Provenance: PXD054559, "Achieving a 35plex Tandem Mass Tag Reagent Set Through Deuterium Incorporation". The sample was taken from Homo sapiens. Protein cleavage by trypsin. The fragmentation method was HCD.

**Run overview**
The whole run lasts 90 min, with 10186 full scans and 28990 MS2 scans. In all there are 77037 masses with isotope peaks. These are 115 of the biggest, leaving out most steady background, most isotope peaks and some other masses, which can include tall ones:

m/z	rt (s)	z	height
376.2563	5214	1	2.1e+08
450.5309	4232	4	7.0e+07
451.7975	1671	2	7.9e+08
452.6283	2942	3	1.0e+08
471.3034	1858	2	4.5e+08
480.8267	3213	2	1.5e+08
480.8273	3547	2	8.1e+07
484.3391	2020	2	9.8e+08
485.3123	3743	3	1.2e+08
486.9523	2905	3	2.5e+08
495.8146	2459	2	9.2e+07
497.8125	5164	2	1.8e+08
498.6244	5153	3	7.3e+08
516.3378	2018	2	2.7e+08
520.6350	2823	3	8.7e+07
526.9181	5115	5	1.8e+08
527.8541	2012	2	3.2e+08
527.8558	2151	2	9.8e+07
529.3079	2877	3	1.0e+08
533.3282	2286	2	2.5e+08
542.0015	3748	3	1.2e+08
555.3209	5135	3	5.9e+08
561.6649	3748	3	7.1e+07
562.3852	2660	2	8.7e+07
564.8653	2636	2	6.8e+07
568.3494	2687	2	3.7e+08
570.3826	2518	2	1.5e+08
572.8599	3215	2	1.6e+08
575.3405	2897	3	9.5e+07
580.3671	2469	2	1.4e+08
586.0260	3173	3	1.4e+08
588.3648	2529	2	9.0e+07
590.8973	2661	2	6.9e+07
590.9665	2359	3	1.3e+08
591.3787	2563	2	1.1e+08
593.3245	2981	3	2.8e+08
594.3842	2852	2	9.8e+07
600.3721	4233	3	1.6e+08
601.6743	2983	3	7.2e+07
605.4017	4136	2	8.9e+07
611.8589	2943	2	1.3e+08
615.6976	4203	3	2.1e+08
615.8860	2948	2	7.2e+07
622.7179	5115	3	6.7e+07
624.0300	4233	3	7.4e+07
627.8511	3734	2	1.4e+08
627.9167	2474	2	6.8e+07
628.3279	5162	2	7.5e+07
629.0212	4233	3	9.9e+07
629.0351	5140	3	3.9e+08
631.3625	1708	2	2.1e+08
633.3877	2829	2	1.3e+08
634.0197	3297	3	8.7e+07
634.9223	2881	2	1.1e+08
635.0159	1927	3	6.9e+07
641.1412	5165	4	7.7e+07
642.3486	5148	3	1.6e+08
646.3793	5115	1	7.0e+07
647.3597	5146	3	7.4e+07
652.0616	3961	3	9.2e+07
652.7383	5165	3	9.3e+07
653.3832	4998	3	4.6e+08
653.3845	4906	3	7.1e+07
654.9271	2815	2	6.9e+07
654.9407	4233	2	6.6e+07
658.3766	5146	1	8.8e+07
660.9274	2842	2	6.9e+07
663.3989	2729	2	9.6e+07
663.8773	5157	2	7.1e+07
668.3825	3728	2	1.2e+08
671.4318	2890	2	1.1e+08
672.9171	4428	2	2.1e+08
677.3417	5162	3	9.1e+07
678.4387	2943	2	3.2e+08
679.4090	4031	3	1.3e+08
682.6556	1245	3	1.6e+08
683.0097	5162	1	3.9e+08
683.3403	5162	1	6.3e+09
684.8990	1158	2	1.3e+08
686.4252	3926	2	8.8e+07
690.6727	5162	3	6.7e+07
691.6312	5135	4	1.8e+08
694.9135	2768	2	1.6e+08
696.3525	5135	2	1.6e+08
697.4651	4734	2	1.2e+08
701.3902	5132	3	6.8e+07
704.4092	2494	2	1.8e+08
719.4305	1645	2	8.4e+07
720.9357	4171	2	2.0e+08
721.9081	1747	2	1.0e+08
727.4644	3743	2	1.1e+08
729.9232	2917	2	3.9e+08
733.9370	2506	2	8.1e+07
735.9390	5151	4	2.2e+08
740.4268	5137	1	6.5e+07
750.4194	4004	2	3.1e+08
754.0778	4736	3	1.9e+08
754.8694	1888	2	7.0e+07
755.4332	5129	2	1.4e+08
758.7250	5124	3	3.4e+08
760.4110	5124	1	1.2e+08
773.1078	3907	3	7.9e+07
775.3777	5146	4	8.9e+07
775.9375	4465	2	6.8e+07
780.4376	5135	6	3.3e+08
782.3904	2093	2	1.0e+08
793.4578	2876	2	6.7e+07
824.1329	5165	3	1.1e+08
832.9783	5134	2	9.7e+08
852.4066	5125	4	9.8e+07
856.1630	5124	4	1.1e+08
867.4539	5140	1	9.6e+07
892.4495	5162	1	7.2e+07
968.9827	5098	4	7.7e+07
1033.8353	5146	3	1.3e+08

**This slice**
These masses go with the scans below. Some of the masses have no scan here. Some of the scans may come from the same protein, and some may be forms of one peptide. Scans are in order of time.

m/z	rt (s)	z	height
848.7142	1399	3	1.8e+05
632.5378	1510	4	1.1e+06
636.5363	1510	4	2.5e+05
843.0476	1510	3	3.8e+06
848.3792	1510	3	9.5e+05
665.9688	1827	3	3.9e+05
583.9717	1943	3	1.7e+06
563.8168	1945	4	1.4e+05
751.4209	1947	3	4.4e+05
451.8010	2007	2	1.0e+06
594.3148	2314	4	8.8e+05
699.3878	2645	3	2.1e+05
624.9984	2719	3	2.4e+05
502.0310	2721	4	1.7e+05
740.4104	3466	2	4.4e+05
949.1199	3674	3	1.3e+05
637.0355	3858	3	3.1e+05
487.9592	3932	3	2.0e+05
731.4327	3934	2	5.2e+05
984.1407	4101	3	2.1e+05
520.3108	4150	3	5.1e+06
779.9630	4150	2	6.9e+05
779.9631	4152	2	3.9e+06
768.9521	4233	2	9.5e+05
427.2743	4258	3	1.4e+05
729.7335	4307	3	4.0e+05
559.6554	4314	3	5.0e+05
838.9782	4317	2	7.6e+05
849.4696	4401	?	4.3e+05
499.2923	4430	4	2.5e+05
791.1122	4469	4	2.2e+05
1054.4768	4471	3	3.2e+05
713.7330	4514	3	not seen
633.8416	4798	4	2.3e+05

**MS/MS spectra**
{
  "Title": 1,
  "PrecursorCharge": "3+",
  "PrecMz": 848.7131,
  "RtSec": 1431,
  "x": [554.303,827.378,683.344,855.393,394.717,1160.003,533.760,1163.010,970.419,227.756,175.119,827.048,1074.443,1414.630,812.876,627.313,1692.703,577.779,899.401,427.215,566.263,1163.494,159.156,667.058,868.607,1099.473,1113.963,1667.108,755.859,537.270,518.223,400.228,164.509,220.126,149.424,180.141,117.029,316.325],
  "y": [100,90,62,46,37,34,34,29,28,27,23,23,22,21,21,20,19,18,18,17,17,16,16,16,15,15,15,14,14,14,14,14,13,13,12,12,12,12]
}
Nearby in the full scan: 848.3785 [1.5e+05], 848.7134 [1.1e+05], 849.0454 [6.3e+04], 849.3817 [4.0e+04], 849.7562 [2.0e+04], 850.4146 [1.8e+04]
Assignments: 175.119 is y1 | 400.228 is y3 | 554.303 is y5 | 683.344 is y6 | 855.393 is y8 | 970.419 is y9 | 827.048 is parent-CH4SO^3 | 827.378 is parent-CH4SO^3 isotope
Top candidate: (tmtpro)-M(ox)REDYDSVEQDGDEPGPQR selected as M+1, 55%; else (tmtpro)-M(ox)REDYDSVEQ(deam)DGDEPGPQR, 35%
From: RNA-binding protein 8A (RBM8A, Q9Y5S9)

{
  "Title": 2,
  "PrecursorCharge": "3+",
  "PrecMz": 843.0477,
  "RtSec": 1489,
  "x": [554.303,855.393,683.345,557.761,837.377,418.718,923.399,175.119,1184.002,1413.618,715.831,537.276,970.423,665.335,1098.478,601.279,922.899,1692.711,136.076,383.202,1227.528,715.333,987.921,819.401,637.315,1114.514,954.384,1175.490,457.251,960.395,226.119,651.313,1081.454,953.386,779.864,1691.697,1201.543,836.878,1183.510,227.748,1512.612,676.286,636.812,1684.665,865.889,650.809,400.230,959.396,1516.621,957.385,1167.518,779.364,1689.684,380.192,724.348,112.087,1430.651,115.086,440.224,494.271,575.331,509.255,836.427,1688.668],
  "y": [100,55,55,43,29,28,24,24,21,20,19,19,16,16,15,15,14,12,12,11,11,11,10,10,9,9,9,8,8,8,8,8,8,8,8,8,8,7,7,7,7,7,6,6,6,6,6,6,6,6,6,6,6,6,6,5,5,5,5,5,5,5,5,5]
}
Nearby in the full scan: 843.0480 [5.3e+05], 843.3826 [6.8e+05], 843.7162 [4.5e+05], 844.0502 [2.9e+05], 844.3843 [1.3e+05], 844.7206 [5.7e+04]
Assignments: 175.119 is y1 | 400.230 is y3 | 457.251 is y4 | 554.303 is y5 | 683.345 is y6 | 855.393 is y8 | 970.423 is y9 | 1098.478 is y10 | 1227.528 is y11 | 1413.618 is y13 | 1691.697 is y15 | 836.427 is b4 | 418.718 is b4^2 | 1114.514 is b6 | 557.761 is b6^2 | 1201.543 is b7 | 601.279 is b7^2 | 650.809 is b8^2 | 715.333 is b9^2 | 779.364 is b10^2 | 836.878 is b11^2 | 922.899 is b13^2 | 383.202 is y3-NH3 | 440.224 is y4-NH3 | 537.276 is y5-NH3 | 665.335 is y6-H2O | 953.386 is y9-NH3 | 1081.454 is y10-NH3 | 959.396 is y17-H2O^2 | 575.331 is b2-NH3 | 819.401 is b4-NH3 | 837.377 is parent-NH3^3 | 226.119 is int(PQ) | 380.192 is int(PGPQ) | 112.087 is imm. R-NH3 | 136.076 is imm. Y | 651.313 is b8^2 isotope | 779.864 is b10^2 isotope | 923.399 is b13^2 isotope | 954.384 is y9-NH3 isotope | 1692.711 is y15 isotope
Top candidate: (tmtpro)-MREDYDSVEQDGDEPGPQR, 99%
From: RNA-binding protein 8A (RBM8A, Q9Y5S9)

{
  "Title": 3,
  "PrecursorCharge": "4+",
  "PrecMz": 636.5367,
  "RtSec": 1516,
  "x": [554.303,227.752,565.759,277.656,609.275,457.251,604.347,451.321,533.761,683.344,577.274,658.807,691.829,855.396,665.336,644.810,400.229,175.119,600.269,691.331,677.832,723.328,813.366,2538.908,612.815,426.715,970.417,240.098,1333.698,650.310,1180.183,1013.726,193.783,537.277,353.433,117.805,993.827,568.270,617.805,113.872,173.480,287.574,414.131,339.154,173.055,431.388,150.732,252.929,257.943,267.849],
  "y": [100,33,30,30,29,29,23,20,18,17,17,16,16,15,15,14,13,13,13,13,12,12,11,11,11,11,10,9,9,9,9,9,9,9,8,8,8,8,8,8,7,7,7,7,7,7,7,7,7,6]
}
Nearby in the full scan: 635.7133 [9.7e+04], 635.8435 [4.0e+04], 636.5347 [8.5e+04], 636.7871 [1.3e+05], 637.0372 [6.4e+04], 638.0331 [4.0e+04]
Compared with scan 2, this peptide measures about 16.00 Da heavier. The peaks in common include scan 2's y1, y3, y4, y5, y6, y8 and y9. Shifted by that mass, divided by the ion's charge: scan 2's b4^2 to 426.715, b6^2 to 565.759, b7^2 to 609.275, b8^2 to 658.807, b9^2 to 723.328.
Assignments: 175.119 is y1 | 400.229 is y3 | 457.251 is y4 | 554.303 is y5 | 277.656 is y5^2 | 683.344 is y6 | 855.396 is y8 | 970.417 is y9 | 426.715 is b4^2 | 565.759 is b6^2 | 609.275 is b7^2 | 658.807 is b8^2 | 723.328 is b9^2 | 537.277 is y5-NH3 | 665.336 is y6-H2O | 600.269 is b7-H2O^2 | 173.055 is int(DG)
Top candidate: (tmtpro)-M(ox)REDYDSVEQDGDEPGPQR, 99%
From: RNA-binding protein 8A (RBM8A, Q9Y5S9)

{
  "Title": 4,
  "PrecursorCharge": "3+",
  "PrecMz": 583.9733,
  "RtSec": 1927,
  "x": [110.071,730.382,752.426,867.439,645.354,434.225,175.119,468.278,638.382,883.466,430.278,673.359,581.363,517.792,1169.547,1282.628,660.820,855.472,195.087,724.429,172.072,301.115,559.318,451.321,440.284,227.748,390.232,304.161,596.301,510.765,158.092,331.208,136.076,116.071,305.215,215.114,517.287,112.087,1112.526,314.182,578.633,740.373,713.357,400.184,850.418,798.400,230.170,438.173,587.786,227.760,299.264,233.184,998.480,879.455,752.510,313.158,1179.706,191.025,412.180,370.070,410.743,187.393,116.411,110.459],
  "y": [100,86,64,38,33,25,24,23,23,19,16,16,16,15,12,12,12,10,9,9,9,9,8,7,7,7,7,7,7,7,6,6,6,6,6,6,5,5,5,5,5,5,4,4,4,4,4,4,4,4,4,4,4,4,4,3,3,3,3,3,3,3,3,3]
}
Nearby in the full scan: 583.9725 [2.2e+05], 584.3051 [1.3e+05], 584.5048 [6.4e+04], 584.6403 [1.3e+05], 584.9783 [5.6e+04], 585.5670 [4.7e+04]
Assignments: 175.119 is y1 | 331.208 is y3 | 430.278 is y4 | 559.318 is y5 | 673.359 is y6 | 730.382 is y7 | 867.439 is y8 | 434.225 is y8^2 | 998.480 is y9 | 1112.526 is y10 | 1169.547 is y11 | 1282.628 is y12 | 468.278 is b1 | 581.363 is b2 | 638.382 is b3 | 752.426 is b4 | 883.466 is b5 | 510.765 is b6^2 | 596.301 is b8^2 | 660.820 is b9^2 | 158.092 is y1-NH3 | 215.114 is y2-NH3 | 314.182 is y3-NH3 | 713.357 is y7-NH3 | 850.418 is y8-NH3 | 587.786 is b8-NH3^2 | 440.284 is a1 | 724.429 is a4 | 855.472 is a5 | 172.072 is int(GN) | 195.087 is int(HG) | 301.115 is int(GNE) | 400.184 is int(GNEV) | 438.173 is int(HGNE) | 110.071 is imm. H | 112.087 is imm. R-NH3 | 136.076 is imm. Y | 305.215 is cleaved tag
Top candidate: (tmtpro)-YIGNMHGNEVVGR, 99%
From: Carboxypeptidase D (CPD, O75976)

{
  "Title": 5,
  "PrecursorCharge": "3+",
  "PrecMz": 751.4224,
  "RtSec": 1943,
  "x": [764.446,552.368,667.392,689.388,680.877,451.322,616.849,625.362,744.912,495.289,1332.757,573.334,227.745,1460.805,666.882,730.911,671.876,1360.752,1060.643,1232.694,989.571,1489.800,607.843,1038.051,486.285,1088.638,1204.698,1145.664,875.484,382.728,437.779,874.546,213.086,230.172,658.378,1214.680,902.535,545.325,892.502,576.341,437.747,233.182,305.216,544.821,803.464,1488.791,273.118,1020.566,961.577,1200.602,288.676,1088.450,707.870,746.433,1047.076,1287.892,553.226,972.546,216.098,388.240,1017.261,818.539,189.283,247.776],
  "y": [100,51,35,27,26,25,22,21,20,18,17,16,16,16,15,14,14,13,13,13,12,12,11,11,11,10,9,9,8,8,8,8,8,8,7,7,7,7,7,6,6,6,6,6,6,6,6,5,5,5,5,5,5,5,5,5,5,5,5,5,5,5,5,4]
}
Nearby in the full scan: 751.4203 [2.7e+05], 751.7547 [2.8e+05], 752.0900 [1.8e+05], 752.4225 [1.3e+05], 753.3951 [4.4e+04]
Assignments: 451.322 is y1 | 552.368 is y2 | 667.392 is y3 | 764.446 is y4 | 382.728 is y4^2 | 892.502 is y5 | 1020.566 is y6 | 576.341 is b2 | 288.676 is b2^2 | 803.464 is b4 | 902.535 is b5 | 989.571 is b6 | 495.289 is b6^2 | 1088.638 is b7 | 544.821 is b7^2 | 1145.664 is b8 | 573.334 is b8^2 | 1232.694 is b9 | 616.849 is b9^2 | 1360.752 is b10 | 680.877 is b10^2 | 1488.791 is b11 | 744.912 is b11^2 | 746.433 is y4-H2O | 875.484 is y5-NH3 | 437.747 is y5-H2O^2 | 972.546 is b6-NH3 | 486.285 is b6-H2O^2 | 1214.680 is b9-H2O | 607.843 is b9-H2O^2 | 671.876 is b10-H2O^2 | 874.546 is a5 | 961.577 is a6 | 1060.643 is a7 | 1204.698 is a9 | 1332.757 is a10 | 1460.805 is a11 | 213.086 is int(PD) | 216.098 is int(SQ) | 273.118 is int(GSQ) | 305.216 is cleaved tag | 545.325 is b7^2 isotope
Top candidate: (tmtpro)-RDINVSVGSQQPDTK(tmtpro), 99%
From: Lipopolysaccharide-responsive and beige-like anchor protein (LRBA, P50851)

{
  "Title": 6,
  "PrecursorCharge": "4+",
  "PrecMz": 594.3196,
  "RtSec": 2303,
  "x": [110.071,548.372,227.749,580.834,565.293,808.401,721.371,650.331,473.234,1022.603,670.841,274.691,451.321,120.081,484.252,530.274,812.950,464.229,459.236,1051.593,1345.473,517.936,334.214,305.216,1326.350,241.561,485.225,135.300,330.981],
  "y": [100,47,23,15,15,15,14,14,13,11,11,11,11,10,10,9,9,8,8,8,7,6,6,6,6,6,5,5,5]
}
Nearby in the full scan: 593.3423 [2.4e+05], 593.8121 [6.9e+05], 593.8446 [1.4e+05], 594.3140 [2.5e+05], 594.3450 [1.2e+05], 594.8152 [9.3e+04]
Assignments: 451.321 is y1 | 548.372 is y2 | 274.691 is y2^2 | 650.331 is b3 | 721.371 is b4 | 808.401 is b5 | 473.234 is b6^2 | 565.293 is b8^2 | 670.841 is b10^2 | 464.229 is b6-H2O^2 | 110.071 is imm. H | 120.081 is imm. F | 305.216 is cleaved tag
Top candidate: (tmtpro)-DTEASHLAPNHTTFPK(tmtpro), 99%
From: Selenocysteine insertion sequence-binding protein 2 (SECISBP2, Q96T21)

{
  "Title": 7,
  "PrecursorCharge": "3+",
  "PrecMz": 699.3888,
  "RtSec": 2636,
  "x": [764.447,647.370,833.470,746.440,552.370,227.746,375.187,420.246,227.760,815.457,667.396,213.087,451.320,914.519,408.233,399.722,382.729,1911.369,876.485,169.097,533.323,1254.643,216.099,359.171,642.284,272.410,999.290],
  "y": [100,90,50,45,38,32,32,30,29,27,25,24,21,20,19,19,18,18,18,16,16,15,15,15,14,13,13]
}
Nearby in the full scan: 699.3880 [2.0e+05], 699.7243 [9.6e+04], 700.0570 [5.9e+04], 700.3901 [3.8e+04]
Against scan 5, this peptide measures about 156.10 Da lighter. Recurring here: that scan's y1, y2, y3, y4 and y4^2. Moved by the same mass: that scan's b2 to 420.246 (b1 here), b4 to 647.370 (b3 here), b5 to 746.440 (b4 here), b6 to 833.470 (b5 here).
Assignments: 451.320 is y1 | 552.370 is y2 | 667.396 is y3 | 764.447 is y4 | 382.729 is y4^2 | 420.246 is b1 | 533.323 is b2 | 647.370 is b3 | 746.440 is b4 | 833.470 is b5 | 815.457 is b5-H2O | 914.519 is b6-H2O | 213.087 is int(PD) | 216.099 is int(SQ)
Top candidate: (tmtpro)-DINVSVGSQQPDTK(tmtpro), 99%
From: Lipopolysaccharide-responsive and beige-like anchor protein (LRBA, P50851)

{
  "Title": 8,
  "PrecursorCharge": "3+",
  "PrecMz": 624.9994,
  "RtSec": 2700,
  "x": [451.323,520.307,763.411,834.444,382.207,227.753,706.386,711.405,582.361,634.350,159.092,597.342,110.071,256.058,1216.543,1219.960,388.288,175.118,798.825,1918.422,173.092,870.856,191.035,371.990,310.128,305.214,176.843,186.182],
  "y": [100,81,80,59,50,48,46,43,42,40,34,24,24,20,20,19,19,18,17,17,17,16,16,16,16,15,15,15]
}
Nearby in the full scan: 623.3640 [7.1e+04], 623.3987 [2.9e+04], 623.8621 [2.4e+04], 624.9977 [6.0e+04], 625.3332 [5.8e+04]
Assignments: 451.323 is y1 | 582.361 is y2 | 711.405 is y3 | 520.307 is b3 | 706.386 is b4 | 763.411 is b5 | 834.444 is b6 | 159.092 is imm. W | 305.214 is cleaved tag
Top candidate: (tmtpro)-SGAWGAQEAEMK(tmtpro), 99%
From: EH domain-binding protein 1-like protein 1 (EHBP1L1, Q8N3D4)

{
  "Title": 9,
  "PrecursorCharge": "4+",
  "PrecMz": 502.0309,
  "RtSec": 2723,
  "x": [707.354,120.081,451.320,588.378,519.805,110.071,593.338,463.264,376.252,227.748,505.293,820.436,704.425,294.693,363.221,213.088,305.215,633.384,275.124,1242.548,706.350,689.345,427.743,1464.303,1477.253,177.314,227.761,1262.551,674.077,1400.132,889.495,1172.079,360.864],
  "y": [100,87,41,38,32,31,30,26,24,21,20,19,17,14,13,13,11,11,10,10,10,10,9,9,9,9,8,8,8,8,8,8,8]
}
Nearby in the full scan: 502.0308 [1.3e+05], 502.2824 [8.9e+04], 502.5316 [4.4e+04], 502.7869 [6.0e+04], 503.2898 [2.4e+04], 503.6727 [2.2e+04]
Assignments: 451.320 is y1 | 588.378 is y2 | 294.693 is y2^2 | 363.221 is y3^2 | 427.743 is y4^2 | 463.264 is y5^2 | 519.805 is y6^2 | 593.338 is y7^2 | 376.252 is b1 | 505.293 is b2 | 707.354 is b4 | 820.436 is b5 | 689.345 is b4-H2O | 275.124 is int(HH) | 110.071 is imm. H | 120.081 is imm. F | 305.215 is cleaved tag
Top candidate: (tmtpro)-AESDLFLAEHHK(tmtpro), 99%
From: Lipopolysaccharide-responsive and beige-like anchor protein (LRBA, P50851)

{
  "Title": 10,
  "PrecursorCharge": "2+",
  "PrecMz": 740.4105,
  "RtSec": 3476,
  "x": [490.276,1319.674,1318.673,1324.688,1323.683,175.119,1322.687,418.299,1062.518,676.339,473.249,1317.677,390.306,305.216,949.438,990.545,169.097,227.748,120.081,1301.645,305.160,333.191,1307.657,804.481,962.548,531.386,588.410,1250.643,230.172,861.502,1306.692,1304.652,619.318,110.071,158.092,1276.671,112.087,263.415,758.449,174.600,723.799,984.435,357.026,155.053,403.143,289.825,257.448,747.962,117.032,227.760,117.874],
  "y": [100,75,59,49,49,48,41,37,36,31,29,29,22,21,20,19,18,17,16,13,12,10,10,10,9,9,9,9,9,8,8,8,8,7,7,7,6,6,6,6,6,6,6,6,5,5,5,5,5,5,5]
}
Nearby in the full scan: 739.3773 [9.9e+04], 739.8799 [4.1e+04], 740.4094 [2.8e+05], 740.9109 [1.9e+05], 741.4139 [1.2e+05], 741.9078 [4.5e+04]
Assignments: 175.119 is y1 | 490.276 is y4 | 619.318 is y5 | 676.339 is y6 | 949.438 is y9 | 1062.518 is y10 | 418.299 is b1 | 531.386 is b2 | 588.410 is b3 | 804.481 is b5 | 861.502 is b6 | 990.545 is b7 | 158.092 is y1-NH3 | 305.160 is y2-NH3 | 473.249 is y4-NH3 | 390.306 is a1 | 962.548 is a7 | 169.097 is int(PA) | 112.087 is imm. R-NH3 | 120.081 is imm. F | 305.216 is cleaved tag
Top candidate: (tmtpro)-ILGSEGEPAFR, 99%
From: Probable glutathione peroxidase 8 (GPX8, Q8TED1)

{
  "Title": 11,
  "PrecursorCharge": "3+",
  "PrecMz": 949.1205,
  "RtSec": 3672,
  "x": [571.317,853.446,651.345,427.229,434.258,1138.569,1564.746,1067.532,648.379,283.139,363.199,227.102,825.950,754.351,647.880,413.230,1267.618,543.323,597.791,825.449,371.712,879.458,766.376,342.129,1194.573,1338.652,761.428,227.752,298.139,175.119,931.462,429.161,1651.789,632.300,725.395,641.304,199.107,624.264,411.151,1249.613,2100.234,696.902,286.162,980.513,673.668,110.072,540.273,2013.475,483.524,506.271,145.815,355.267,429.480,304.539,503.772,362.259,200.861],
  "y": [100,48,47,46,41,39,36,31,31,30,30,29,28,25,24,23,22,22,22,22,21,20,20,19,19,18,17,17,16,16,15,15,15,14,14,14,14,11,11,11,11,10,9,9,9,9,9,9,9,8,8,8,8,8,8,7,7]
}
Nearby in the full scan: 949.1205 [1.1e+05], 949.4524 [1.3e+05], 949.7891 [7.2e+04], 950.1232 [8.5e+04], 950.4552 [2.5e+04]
Assignments: 175.119 is y1 | 651.345 is y5 | 766.376 is y6 | 879.458 is y7 | 980.513 is y8 | 1067.532 is y9 | 1138.569 is y10 | 1267.618 is y11 | 1338.652 is y12 | 1564.746 is y14 | 1651.789 is y15 | 434.258 is b1 | 571.317 is b2 | 286.162 is b2^2 | 725.395 is b4 | 363.199 is b4^2 | 853.446 is b5 | 427.229 is b5^2 | 540.273 is b7^2 | 1194.573 is b8 | 597.791 is b8^2 | 641.304 is b9^2 | 754.351 is b11^2 | 1249.613 is y11-H2O | 632.300 is b9-H2O^2 | 543.323 is a2 | 825.449 is a5 | 199.107 is int(PE-CO) | 227.102 is int(PE) | 283.139 is int(PGQ) | 298.139 is int(PEA) | 342.129 is int(PED) | 429.161 is int(PEDS) | 624.264 is int(PGQPED) | 110.072 is imm. H
Top candidate: (tmtpro)-EHPGQPEDSPEAEASTLDVFTER, 99%
From: Phosphofurin acidic cluster sorting protein 2 (PACS2, Q86VP3)

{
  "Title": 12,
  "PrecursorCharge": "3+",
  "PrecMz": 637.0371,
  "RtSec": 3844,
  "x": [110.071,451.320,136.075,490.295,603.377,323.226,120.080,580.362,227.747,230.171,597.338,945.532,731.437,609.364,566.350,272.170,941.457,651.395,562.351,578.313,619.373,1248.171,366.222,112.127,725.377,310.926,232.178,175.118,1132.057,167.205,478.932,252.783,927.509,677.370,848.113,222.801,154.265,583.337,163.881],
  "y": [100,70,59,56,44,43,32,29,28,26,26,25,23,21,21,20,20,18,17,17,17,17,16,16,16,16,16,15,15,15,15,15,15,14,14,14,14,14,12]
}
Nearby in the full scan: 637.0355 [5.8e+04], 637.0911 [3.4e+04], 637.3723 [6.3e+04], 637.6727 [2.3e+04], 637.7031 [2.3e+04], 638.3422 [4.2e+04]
Assignments: 451.320 is y1 | 580.362 is y2 | 651.395 is y3 | 490.295 is b2 | 603.377 is b3 | 731.437 is b4 | 945.532 is b6 | 562.351 is y2-H2O
Top candidate: (tmtpro)-NALQVDLAEAEK(tmtpro), 99%
From: Centrosome-associated protein CEP250 (CEP250, Q9BV73)

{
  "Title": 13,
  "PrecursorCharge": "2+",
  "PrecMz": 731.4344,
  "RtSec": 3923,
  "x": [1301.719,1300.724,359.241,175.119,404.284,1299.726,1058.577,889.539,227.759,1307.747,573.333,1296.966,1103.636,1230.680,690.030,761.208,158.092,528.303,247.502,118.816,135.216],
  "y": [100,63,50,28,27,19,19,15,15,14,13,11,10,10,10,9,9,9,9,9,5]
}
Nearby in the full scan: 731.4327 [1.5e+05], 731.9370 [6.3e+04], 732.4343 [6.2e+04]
Assignments: 175.119 is y1 | 359.241 is y3 | 573.333 is y5 | 1058.577 is y10 | 404.284 is b1 | 889.539 is b6 | 1103.636 is b8 | 158.092 is y1-NH3
Top candidate: (tmtpro)-VLATAEVDLAR, 90%
From: EH domain-binding protein 1-like protein 1 (EHBP1L1, Q8N3D4)

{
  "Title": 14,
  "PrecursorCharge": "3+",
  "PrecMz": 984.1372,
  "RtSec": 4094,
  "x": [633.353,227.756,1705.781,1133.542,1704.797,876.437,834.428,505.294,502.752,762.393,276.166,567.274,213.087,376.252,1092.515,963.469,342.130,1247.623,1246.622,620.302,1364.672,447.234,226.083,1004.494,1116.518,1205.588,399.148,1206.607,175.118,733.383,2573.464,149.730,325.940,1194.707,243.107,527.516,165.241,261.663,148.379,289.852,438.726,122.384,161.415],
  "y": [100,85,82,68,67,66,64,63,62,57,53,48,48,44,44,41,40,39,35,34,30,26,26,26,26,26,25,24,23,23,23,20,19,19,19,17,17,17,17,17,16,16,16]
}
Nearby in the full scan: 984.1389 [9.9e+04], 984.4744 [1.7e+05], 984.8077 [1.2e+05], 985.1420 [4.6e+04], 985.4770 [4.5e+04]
Assignments: 175.118 is y1 | 276.166 is y2 | 620.302 is y5 | 733.383 is y6 | 834.428 is y7 | 963.469 is y8 | 1092.515 is y9 | 1205.588 is y10 | 1704.797 is y15 | 376.252 is b1 | 505.294 is b2 | 633.353 is b3 | 762.393 is b4 | 876.437 is b5 | 1004.494 is b6 | 1133.542 is b7 | 1246.622 is b8 | 1116.518 is b7-NH3 | 213.087 is int(PD) | 243.107 is int(NQ) | 342.130 is int(PDE) | 399.148 is int(PDEG) | 1247.623 is b8 isotope
Top candidate: (tmtpro)-AEQENQELPDEGTLEETLTNETR, 99%
From: Lipopolysaccharide-responsive and beige-like anchor protein (LRBA, P50851)

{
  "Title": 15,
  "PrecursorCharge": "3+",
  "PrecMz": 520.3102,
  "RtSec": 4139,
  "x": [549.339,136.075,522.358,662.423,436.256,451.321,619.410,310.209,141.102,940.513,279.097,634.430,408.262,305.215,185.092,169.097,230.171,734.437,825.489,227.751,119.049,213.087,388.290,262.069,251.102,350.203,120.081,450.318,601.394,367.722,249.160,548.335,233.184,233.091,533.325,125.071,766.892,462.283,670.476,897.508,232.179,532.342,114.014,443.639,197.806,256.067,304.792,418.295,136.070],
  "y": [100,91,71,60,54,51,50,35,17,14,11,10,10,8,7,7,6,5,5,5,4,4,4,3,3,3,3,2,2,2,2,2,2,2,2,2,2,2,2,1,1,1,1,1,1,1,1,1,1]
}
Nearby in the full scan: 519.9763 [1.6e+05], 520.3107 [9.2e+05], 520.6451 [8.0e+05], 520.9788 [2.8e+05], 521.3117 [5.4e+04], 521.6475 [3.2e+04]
Assignments: 451.321 is y1 | 522.358 is y2 | 619.410 is y3 | 310.209 is y3^2 | 734.437 is y4 | 367.722 is y4^2 | 897.508 is y5 | 436.256 is b1 | 549.339 is b2 | 662.423 is b3 | 825.489 is b4 | 940.513 is b5 | 408.262 is a1 | 634.430 is a3 | 141.102 is int(PA-CO) | 169.097 is int(PA) | 185.092 is int(DP-CO) | 213.087 is int(DP) | 251.102 is int(YD-CO) | 279.097 is int(YD) | 136.075 is imm. Y | 305.215 is cleaved tag
Top candidate: (tmtpro)-MLIYDPAK(tmtpro), 99%
From: Cyclin-dependent kinase 1 (CDK1, P06493)

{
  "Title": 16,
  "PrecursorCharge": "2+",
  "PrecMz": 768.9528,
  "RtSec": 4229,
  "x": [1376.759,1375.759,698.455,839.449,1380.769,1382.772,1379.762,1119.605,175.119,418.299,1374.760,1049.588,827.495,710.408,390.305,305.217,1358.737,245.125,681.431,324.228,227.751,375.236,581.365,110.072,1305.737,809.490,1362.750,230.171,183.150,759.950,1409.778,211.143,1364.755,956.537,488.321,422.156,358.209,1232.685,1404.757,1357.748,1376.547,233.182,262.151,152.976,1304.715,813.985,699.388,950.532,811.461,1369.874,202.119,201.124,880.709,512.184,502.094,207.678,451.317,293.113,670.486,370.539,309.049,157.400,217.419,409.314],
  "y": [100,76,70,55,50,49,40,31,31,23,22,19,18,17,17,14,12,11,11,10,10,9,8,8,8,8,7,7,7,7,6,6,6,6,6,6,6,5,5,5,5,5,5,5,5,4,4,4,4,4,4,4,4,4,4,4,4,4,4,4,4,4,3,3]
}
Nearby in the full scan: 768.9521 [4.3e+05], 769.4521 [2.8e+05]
Assignments: 175.119 is y1 | 262.151 is y2 | 375.236 is y3 | 488.321 is y4 | 698.455 is y6 | 827.495 is y7 | 956.537 is y8 | 1119.605 is y9 | 418.299 is b1 | 581.365 is b2 | 710.408 is b3 | 839.449 is b4 | 1049.588 is b6 | 245.125 is y2-NH3 | 358.209 is y3-NH3 | 681.431 is y6-NH3 | 809.490 is y7-H2O | 390.305 is a1 | 759.950 is parent-H2O^2 | 324.228 is int(PII) | 422.156 is int(YEE) | 305.217 is cleaved tag
Top candidate: (tmtpro)-IYEEPIILSR, 99%
From: DNA repair and recombination protein RAD54B (RAD54B, Q9Y620)

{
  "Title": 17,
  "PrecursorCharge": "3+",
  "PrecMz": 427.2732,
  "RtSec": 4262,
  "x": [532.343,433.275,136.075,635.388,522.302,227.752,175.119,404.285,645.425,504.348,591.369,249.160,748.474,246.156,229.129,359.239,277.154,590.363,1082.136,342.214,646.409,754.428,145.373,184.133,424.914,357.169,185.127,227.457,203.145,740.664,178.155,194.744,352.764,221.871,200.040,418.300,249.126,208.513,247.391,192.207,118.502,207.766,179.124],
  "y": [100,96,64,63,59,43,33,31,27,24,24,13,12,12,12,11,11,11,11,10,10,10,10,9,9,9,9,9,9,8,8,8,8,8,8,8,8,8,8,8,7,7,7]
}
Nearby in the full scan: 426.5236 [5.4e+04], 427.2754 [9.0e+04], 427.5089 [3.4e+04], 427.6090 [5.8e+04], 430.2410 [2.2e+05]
Assignments: 175.119 is y1 | 246.156 is y2 | 359.239 is y3 | 522.302 is y4 | 635.388 is y5 | 748.474 is y6 | 433.275 is b1 | 532.343 is b2 | 645.425 is b3 | 229.129 is y2-NH3 | 342.214 is y3-NH3 | 504.348 is a2 | 185.127 is int(LA) | 249.160 is int(IY-CO) | 277.154 is int(IY) | 136.075 is imm. Y
Top candidate: (tmtpro)-QVLIYLAR, 99%
From: Carboxypeptidase D (CPD, O75976)

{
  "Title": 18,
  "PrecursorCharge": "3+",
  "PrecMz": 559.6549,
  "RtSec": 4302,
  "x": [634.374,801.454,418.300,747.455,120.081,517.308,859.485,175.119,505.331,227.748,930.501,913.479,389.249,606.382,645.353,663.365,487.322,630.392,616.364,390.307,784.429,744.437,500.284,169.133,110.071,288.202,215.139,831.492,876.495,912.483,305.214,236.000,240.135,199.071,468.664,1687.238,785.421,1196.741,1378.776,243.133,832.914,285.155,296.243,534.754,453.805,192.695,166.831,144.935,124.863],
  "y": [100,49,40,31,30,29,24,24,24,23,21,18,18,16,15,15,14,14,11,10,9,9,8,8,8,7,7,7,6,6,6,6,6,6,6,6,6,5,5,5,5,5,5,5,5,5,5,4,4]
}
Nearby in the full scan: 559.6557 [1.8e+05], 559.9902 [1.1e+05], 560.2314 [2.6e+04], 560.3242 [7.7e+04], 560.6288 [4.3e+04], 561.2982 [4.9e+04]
Assignments: 175.119 is y1 | 288.202 is y2 | 389.249 is y3 | 517.308 is y4 | 630.392 is y5 | 744.437 is y6 | 801.454 is y7 | 930.501 is y8 | 418.300 is b1 | 505.331 is b2 | 634.374 is b3 | 747.455 is b4 | 876.495 is b5 | 500.284 is y4-NH3 | 784.429 is y7-NH3 | 912.483 is y8-H2O | 913.479 is y8-NH3 | 487.322 is b2-H2O | 616.364 is b3-H2O | 390.307 is a1 | 606.382 is a3 | 215.139 is int(TL) | 243.133 is int(EL) | 285.155 is int(GNL) | 305.214 is cleaved tag
Top candidate: (tmtpro)-ISELEGNLQTLR, 99%
From: Neurabin-2 (PPP1R9B, Q96SB3)

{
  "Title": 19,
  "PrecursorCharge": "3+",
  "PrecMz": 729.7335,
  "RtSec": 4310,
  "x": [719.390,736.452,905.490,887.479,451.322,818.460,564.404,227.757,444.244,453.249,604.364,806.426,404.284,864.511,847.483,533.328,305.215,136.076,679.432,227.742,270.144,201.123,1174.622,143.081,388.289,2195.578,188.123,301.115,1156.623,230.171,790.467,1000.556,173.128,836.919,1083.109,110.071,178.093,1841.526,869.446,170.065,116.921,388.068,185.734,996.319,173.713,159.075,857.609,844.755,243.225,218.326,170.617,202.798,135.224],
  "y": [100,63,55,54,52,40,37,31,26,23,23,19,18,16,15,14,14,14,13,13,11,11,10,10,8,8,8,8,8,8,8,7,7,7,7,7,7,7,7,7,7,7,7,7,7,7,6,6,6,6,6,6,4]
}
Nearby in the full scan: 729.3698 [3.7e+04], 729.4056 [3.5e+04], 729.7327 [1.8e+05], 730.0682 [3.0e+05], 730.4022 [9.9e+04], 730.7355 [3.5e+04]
Assignments: 451.322 is y1 | 564.404 is y2 | 679.432 is y3 | 736.452 is y4 | 864.511 is y5 | 404.284 is b1 | 533.328 is b2 | 604.364 is b3 | 719.390 is b4 | 818.460 is b5 | 905.490 is b6 | 847.483 is y5-NH3 | 887.479 is b6-H2O | 1000.556 is b7-H2O | 1174.622 is b9-H2O | 790.467 is a5 | 173.128 is int(SL-CO) | 201.123 is int(SL) | 301.115 is int(QGD) | 305.215 is cleaved tag
Top candidate: (tmtpro)-VEADVSLSSMQGDLK(tmtpro), 99%
From: Protein AHNAK2 (AHNAK2, Q8IVF2)

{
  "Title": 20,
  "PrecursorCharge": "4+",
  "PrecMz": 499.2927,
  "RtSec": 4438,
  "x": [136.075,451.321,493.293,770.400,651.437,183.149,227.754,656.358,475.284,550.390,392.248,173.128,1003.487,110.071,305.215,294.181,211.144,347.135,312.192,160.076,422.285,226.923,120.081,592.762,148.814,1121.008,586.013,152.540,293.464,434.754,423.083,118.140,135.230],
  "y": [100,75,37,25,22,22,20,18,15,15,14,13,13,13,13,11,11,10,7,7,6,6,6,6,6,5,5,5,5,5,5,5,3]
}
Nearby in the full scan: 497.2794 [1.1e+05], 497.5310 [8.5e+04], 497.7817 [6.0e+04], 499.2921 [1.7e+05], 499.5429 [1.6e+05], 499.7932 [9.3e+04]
Assignments: 451.321 is y1 | 550.390 is y2 | 651.437 is y3 | 392.248 is b1 | 493.293 is b2 | 656.358 is b3 | 770.400 is b4 | 422.285 is y5-H2O^2 | 475.284 is b2-H2O | 183.149 is int(LP-CO) | 211.144 is int(LP) | 294.181 is int(PIT-H2O) | 312.192 is int(PIT) | 136.075 is imm. Y | 305.215 is cleaved tag
Top candidate: (tmtpro)-STYNYSLPITVK(tmtpro), 99%
From: General transcription factor 3C polypeptide 5 (GTF3C5, Q9Y5Q8)

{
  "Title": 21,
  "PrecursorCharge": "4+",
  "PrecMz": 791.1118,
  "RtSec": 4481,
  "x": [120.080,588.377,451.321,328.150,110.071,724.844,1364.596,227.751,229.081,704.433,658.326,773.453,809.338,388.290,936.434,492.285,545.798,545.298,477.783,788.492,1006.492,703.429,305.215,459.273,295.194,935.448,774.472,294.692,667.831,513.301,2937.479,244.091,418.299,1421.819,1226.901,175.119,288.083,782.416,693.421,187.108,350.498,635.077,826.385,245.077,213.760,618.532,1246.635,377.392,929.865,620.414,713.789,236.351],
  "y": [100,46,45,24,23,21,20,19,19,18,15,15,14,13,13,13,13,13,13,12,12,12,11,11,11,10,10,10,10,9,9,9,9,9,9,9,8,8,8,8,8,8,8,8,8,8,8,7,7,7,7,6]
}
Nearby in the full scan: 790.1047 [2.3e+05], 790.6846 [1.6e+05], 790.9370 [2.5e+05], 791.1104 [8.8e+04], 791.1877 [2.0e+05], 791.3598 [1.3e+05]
Assignments: 451.321 is y1 | 588.377 is y2 | 294.692 is y2^2 | 788.492 is y4 | 459.273 is y5^2 | 545.298 is y7^2 | 724.844 is y10^2 | 229.081 is b2 | 328.150 is b3 | 935.448 is b8 | 1006.492 is b9 | 1364.596 is b13 | 658.326 is y9-H2O^2 | 244.091 is int(GGE) | 245.077 is int(ED) | 288.083 is int(DGD) | 110.071 is imm. H | 120.080 is imm. F | 305.215 is cleaved tag | 545.798 is y7^2 isotope
Top candidate: (ac)-ADVLDLHEAGGEDFAMDEDGDESIHK(tmtpro), 90%
From: RNA-binding protein 8A (RBM8A, Q9Y5S9)

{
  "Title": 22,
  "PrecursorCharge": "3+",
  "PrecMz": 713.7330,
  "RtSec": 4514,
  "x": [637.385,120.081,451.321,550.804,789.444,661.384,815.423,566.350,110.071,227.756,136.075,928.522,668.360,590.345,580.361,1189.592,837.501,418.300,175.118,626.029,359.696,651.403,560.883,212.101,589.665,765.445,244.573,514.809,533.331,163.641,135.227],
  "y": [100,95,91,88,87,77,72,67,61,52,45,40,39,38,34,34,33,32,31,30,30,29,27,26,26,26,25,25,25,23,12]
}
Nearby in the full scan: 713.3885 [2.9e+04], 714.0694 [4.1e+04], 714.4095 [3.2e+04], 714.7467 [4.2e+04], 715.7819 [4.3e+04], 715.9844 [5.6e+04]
Assignments: 451.321 is y1 | 566.350 is y2 | 637.385 is y3 | 837.501 is y5 | 418.300 is b1 | 533.331 is b2 | 590.345 is b3 | 661.384 is b4 | 789.444 is b5 | 1189.592 is b9
Top candidate: (tmtpro)-LDGAQLDGDLSLADK(tmtpro), 99%
From: Protein AHNAK2 (AHNAK2, Q8IVF2)

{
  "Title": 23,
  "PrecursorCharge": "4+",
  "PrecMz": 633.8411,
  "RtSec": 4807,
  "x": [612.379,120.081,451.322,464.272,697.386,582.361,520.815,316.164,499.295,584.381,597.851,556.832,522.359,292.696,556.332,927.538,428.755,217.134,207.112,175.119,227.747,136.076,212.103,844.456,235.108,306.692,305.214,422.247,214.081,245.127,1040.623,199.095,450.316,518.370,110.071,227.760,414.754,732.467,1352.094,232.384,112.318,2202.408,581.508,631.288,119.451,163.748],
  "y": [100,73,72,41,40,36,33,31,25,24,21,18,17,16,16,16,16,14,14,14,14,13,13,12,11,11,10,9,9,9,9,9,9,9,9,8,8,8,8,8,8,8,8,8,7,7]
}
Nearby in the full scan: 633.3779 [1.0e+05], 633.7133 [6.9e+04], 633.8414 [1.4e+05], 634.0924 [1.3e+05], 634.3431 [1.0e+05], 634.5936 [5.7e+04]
Assignments: 451.322 is y1 | 582.361 is y2 | 697.386 is y3 | 844.456 is y4 | 499.295 is b2 | 612.379 is b3 | 306.692 is b3^2 | 428.755 is b5^2 | 927.538 is b6 | 464.272 is b6^2 | 1040.623 is b7 | 520.815 is b7^2 | 556.332 is b8^2 | 597.851 is b9-H2O^2 | 584.381 is a3 | 207.112 is int(SF-CO) | 217.134 is int(PF-CO) | 235.108 is int(SF) | 245.127 is int(PF) | 316.164 is int(PFA) | 110.071 is imm. H | 120.081 is imm. F | 305.214 is cleaved tag | 556.832 is b8^2 isotope
Top candidate: (tmtpro)-HGIPFALATSSGSASFDMK(tmtpro), 99%
From: Pseudouridine-5'-phosphatase (PUDP, Q08623)

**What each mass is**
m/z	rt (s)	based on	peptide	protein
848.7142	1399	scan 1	(tmtpro)-M(ox)REDYDSVEQDGDEPGPQR selected as M+1 (uncertain)	RBM8A
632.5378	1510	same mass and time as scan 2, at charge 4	(tmtpro)-MREDYDSVEQDGDEPGPQR	RBM8A
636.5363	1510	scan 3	(tmtpro)-M(ox)REDYDSVEQDGDEPGPQR	RBM8A
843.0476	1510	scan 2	(tmtpro)-MREDYDSVEQDGDEPGPQR	RBM8A
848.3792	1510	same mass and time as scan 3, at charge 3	(tmtpro)-M(ox)REDYDSVEQDGDEPGPQR	RBM8A
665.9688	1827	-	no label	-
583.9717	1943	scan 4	(tmtpro)-YIGNMHGNEVVGR	CPD
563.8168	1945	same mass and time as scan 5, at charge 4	(tmtpro)-RDINVSVGSQQPDTK(tmtpro)	LRBA
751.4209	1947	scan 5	(tmtpro)-RDINVSVGSQQPDTK(tmtpro)	LRBA
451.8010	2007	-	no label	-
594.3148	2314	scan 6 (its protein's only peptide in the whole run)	(tmtpro)-DTEASHLAPNHTTFPK(tmtpro)	SECISBP2 (rests on one peptide)
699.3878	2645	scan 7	(tmtpro)-DINVSVGSQQPDTK(tmtpro)	LRBA
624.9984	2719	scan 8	(tmtpro)-SGAWGAQEAEMK(tmtpro)	EHBP1L1
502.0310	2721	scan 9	(tmtpro)-AESDLFLAEHHK(tmtpro)	LRBA
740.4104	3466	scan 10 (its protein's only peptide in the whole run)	(tmtpro)-ILGSEGEPAFR	GPX8 (rests on one peptide)
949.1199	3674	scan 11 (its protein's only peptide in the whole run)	(tmtpro)-EHPGQPEDSPEAEASTLDVFTER	PACS2 (rests on one peptide)
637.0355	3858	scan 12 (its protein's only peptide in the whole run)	(tmtpro)-NALQVDLAEAEK(tmtpro)	CEP250 (rests on one peptide)
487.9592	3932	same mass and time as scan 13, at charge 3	(tmtpro)-VLATAEVDLAR	EHBP1L1
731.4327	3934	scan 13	(tmtpro)-VLATAEVDLAR	EHBP1L1
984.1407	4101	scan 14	(tmtpro)-AEQENQELPDEGTLEETLTNETR	LRBA
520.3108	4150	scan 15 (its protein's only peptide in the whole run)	(tmtpro)-MLIYDPAK(tmtpro)	CDK1 (rests on one peptide)
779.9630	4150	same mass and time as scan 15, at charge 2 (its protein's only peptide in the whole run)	(tmtpro)-MLIYDPAK(tmtpro)	CDK1 (rests on one peptide)
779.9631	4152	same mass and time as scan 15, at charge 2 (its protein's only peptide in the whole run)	(tmtpro)-MLIYDPAK(tmtpro)	CDK1 (rests on one peptide)
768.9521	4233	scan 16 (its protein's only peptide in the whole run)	(tmtpro)-IYEEPIILSR	RAD54B (rests on one peptide)
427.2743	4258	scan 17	(tmtpro)-QVLIYLAR	CPD
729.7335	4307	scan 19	(tmtpro)-VEADVSLSSMQGDLK(tmtpro)	AHNAK2
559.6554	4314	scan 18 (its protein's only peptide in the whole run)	(tmtpro)-ISELEGNLQTLR	PPP1R9B (rests on one peptide)
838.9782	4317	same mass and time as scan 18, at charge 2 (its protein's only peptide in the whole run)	(tmtpro)-ISELEGNLQTLR	PPP1R9B (rests on one peptide)
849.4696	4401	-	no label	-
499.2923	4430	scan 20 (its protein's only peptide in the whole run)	(tmtpro)-STYNYSLPITVK(tmtpro)	GTF3C5 (rests on one peptide)
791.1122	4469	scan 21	(ac)-ADVLDLHEAGGEDFAMDEDGDESIHK(tmtpro)	RBM8A
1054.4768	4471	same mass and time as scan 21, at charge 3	(ac)-ADVLDLHEAGGEDFAMDEDGDESIHK(tmtpro)	RBM8A
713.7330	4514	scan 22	(tmtpro)-LDGAQLDGDLSLADK(tmtpro)	AHNAK2
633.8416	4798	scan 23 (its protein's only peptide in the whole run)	(tmtpro)-HGIPFALATSSGSASFDMK(tmtpro)	PUDP (rests on one peptide)

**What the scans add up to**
- Scans 1, 2, 3 and 21: 2 peptides of RNA-binding protein 8A (RBM8A, Q9Y5S9). These scans cover residues 2-27 and 50-68 of its 174 residues.
- Scans 4 and 17: 2 peptides of Carboxypeptidase D (CPD, O75976). These scans cover residues 147-154 and 559-571 of its 1380 residues.
- Scans 5, 7, 9 and 14: 4 peptides of Lipopolysaccharide-responsive and beige-like anchor protein (LRBA, P50851). These scans cover residues 394-405, 963-977 and 1021-1043 of its 2863 residues.
- Scans 8 and 13: 2 peptides of EH domain-binding protein 1-like protein 1 (EHBP1L1, Q8N3D4). These scans cover residues 112-122 and 949-960 of its 1523 residues.
- Scans 19 and 22: 2 peptides of Protein AHNAK2 (AHNAK2, Q8IVF2). These scans cover residues 863-877 and 1305-1319 of its 5795 residues.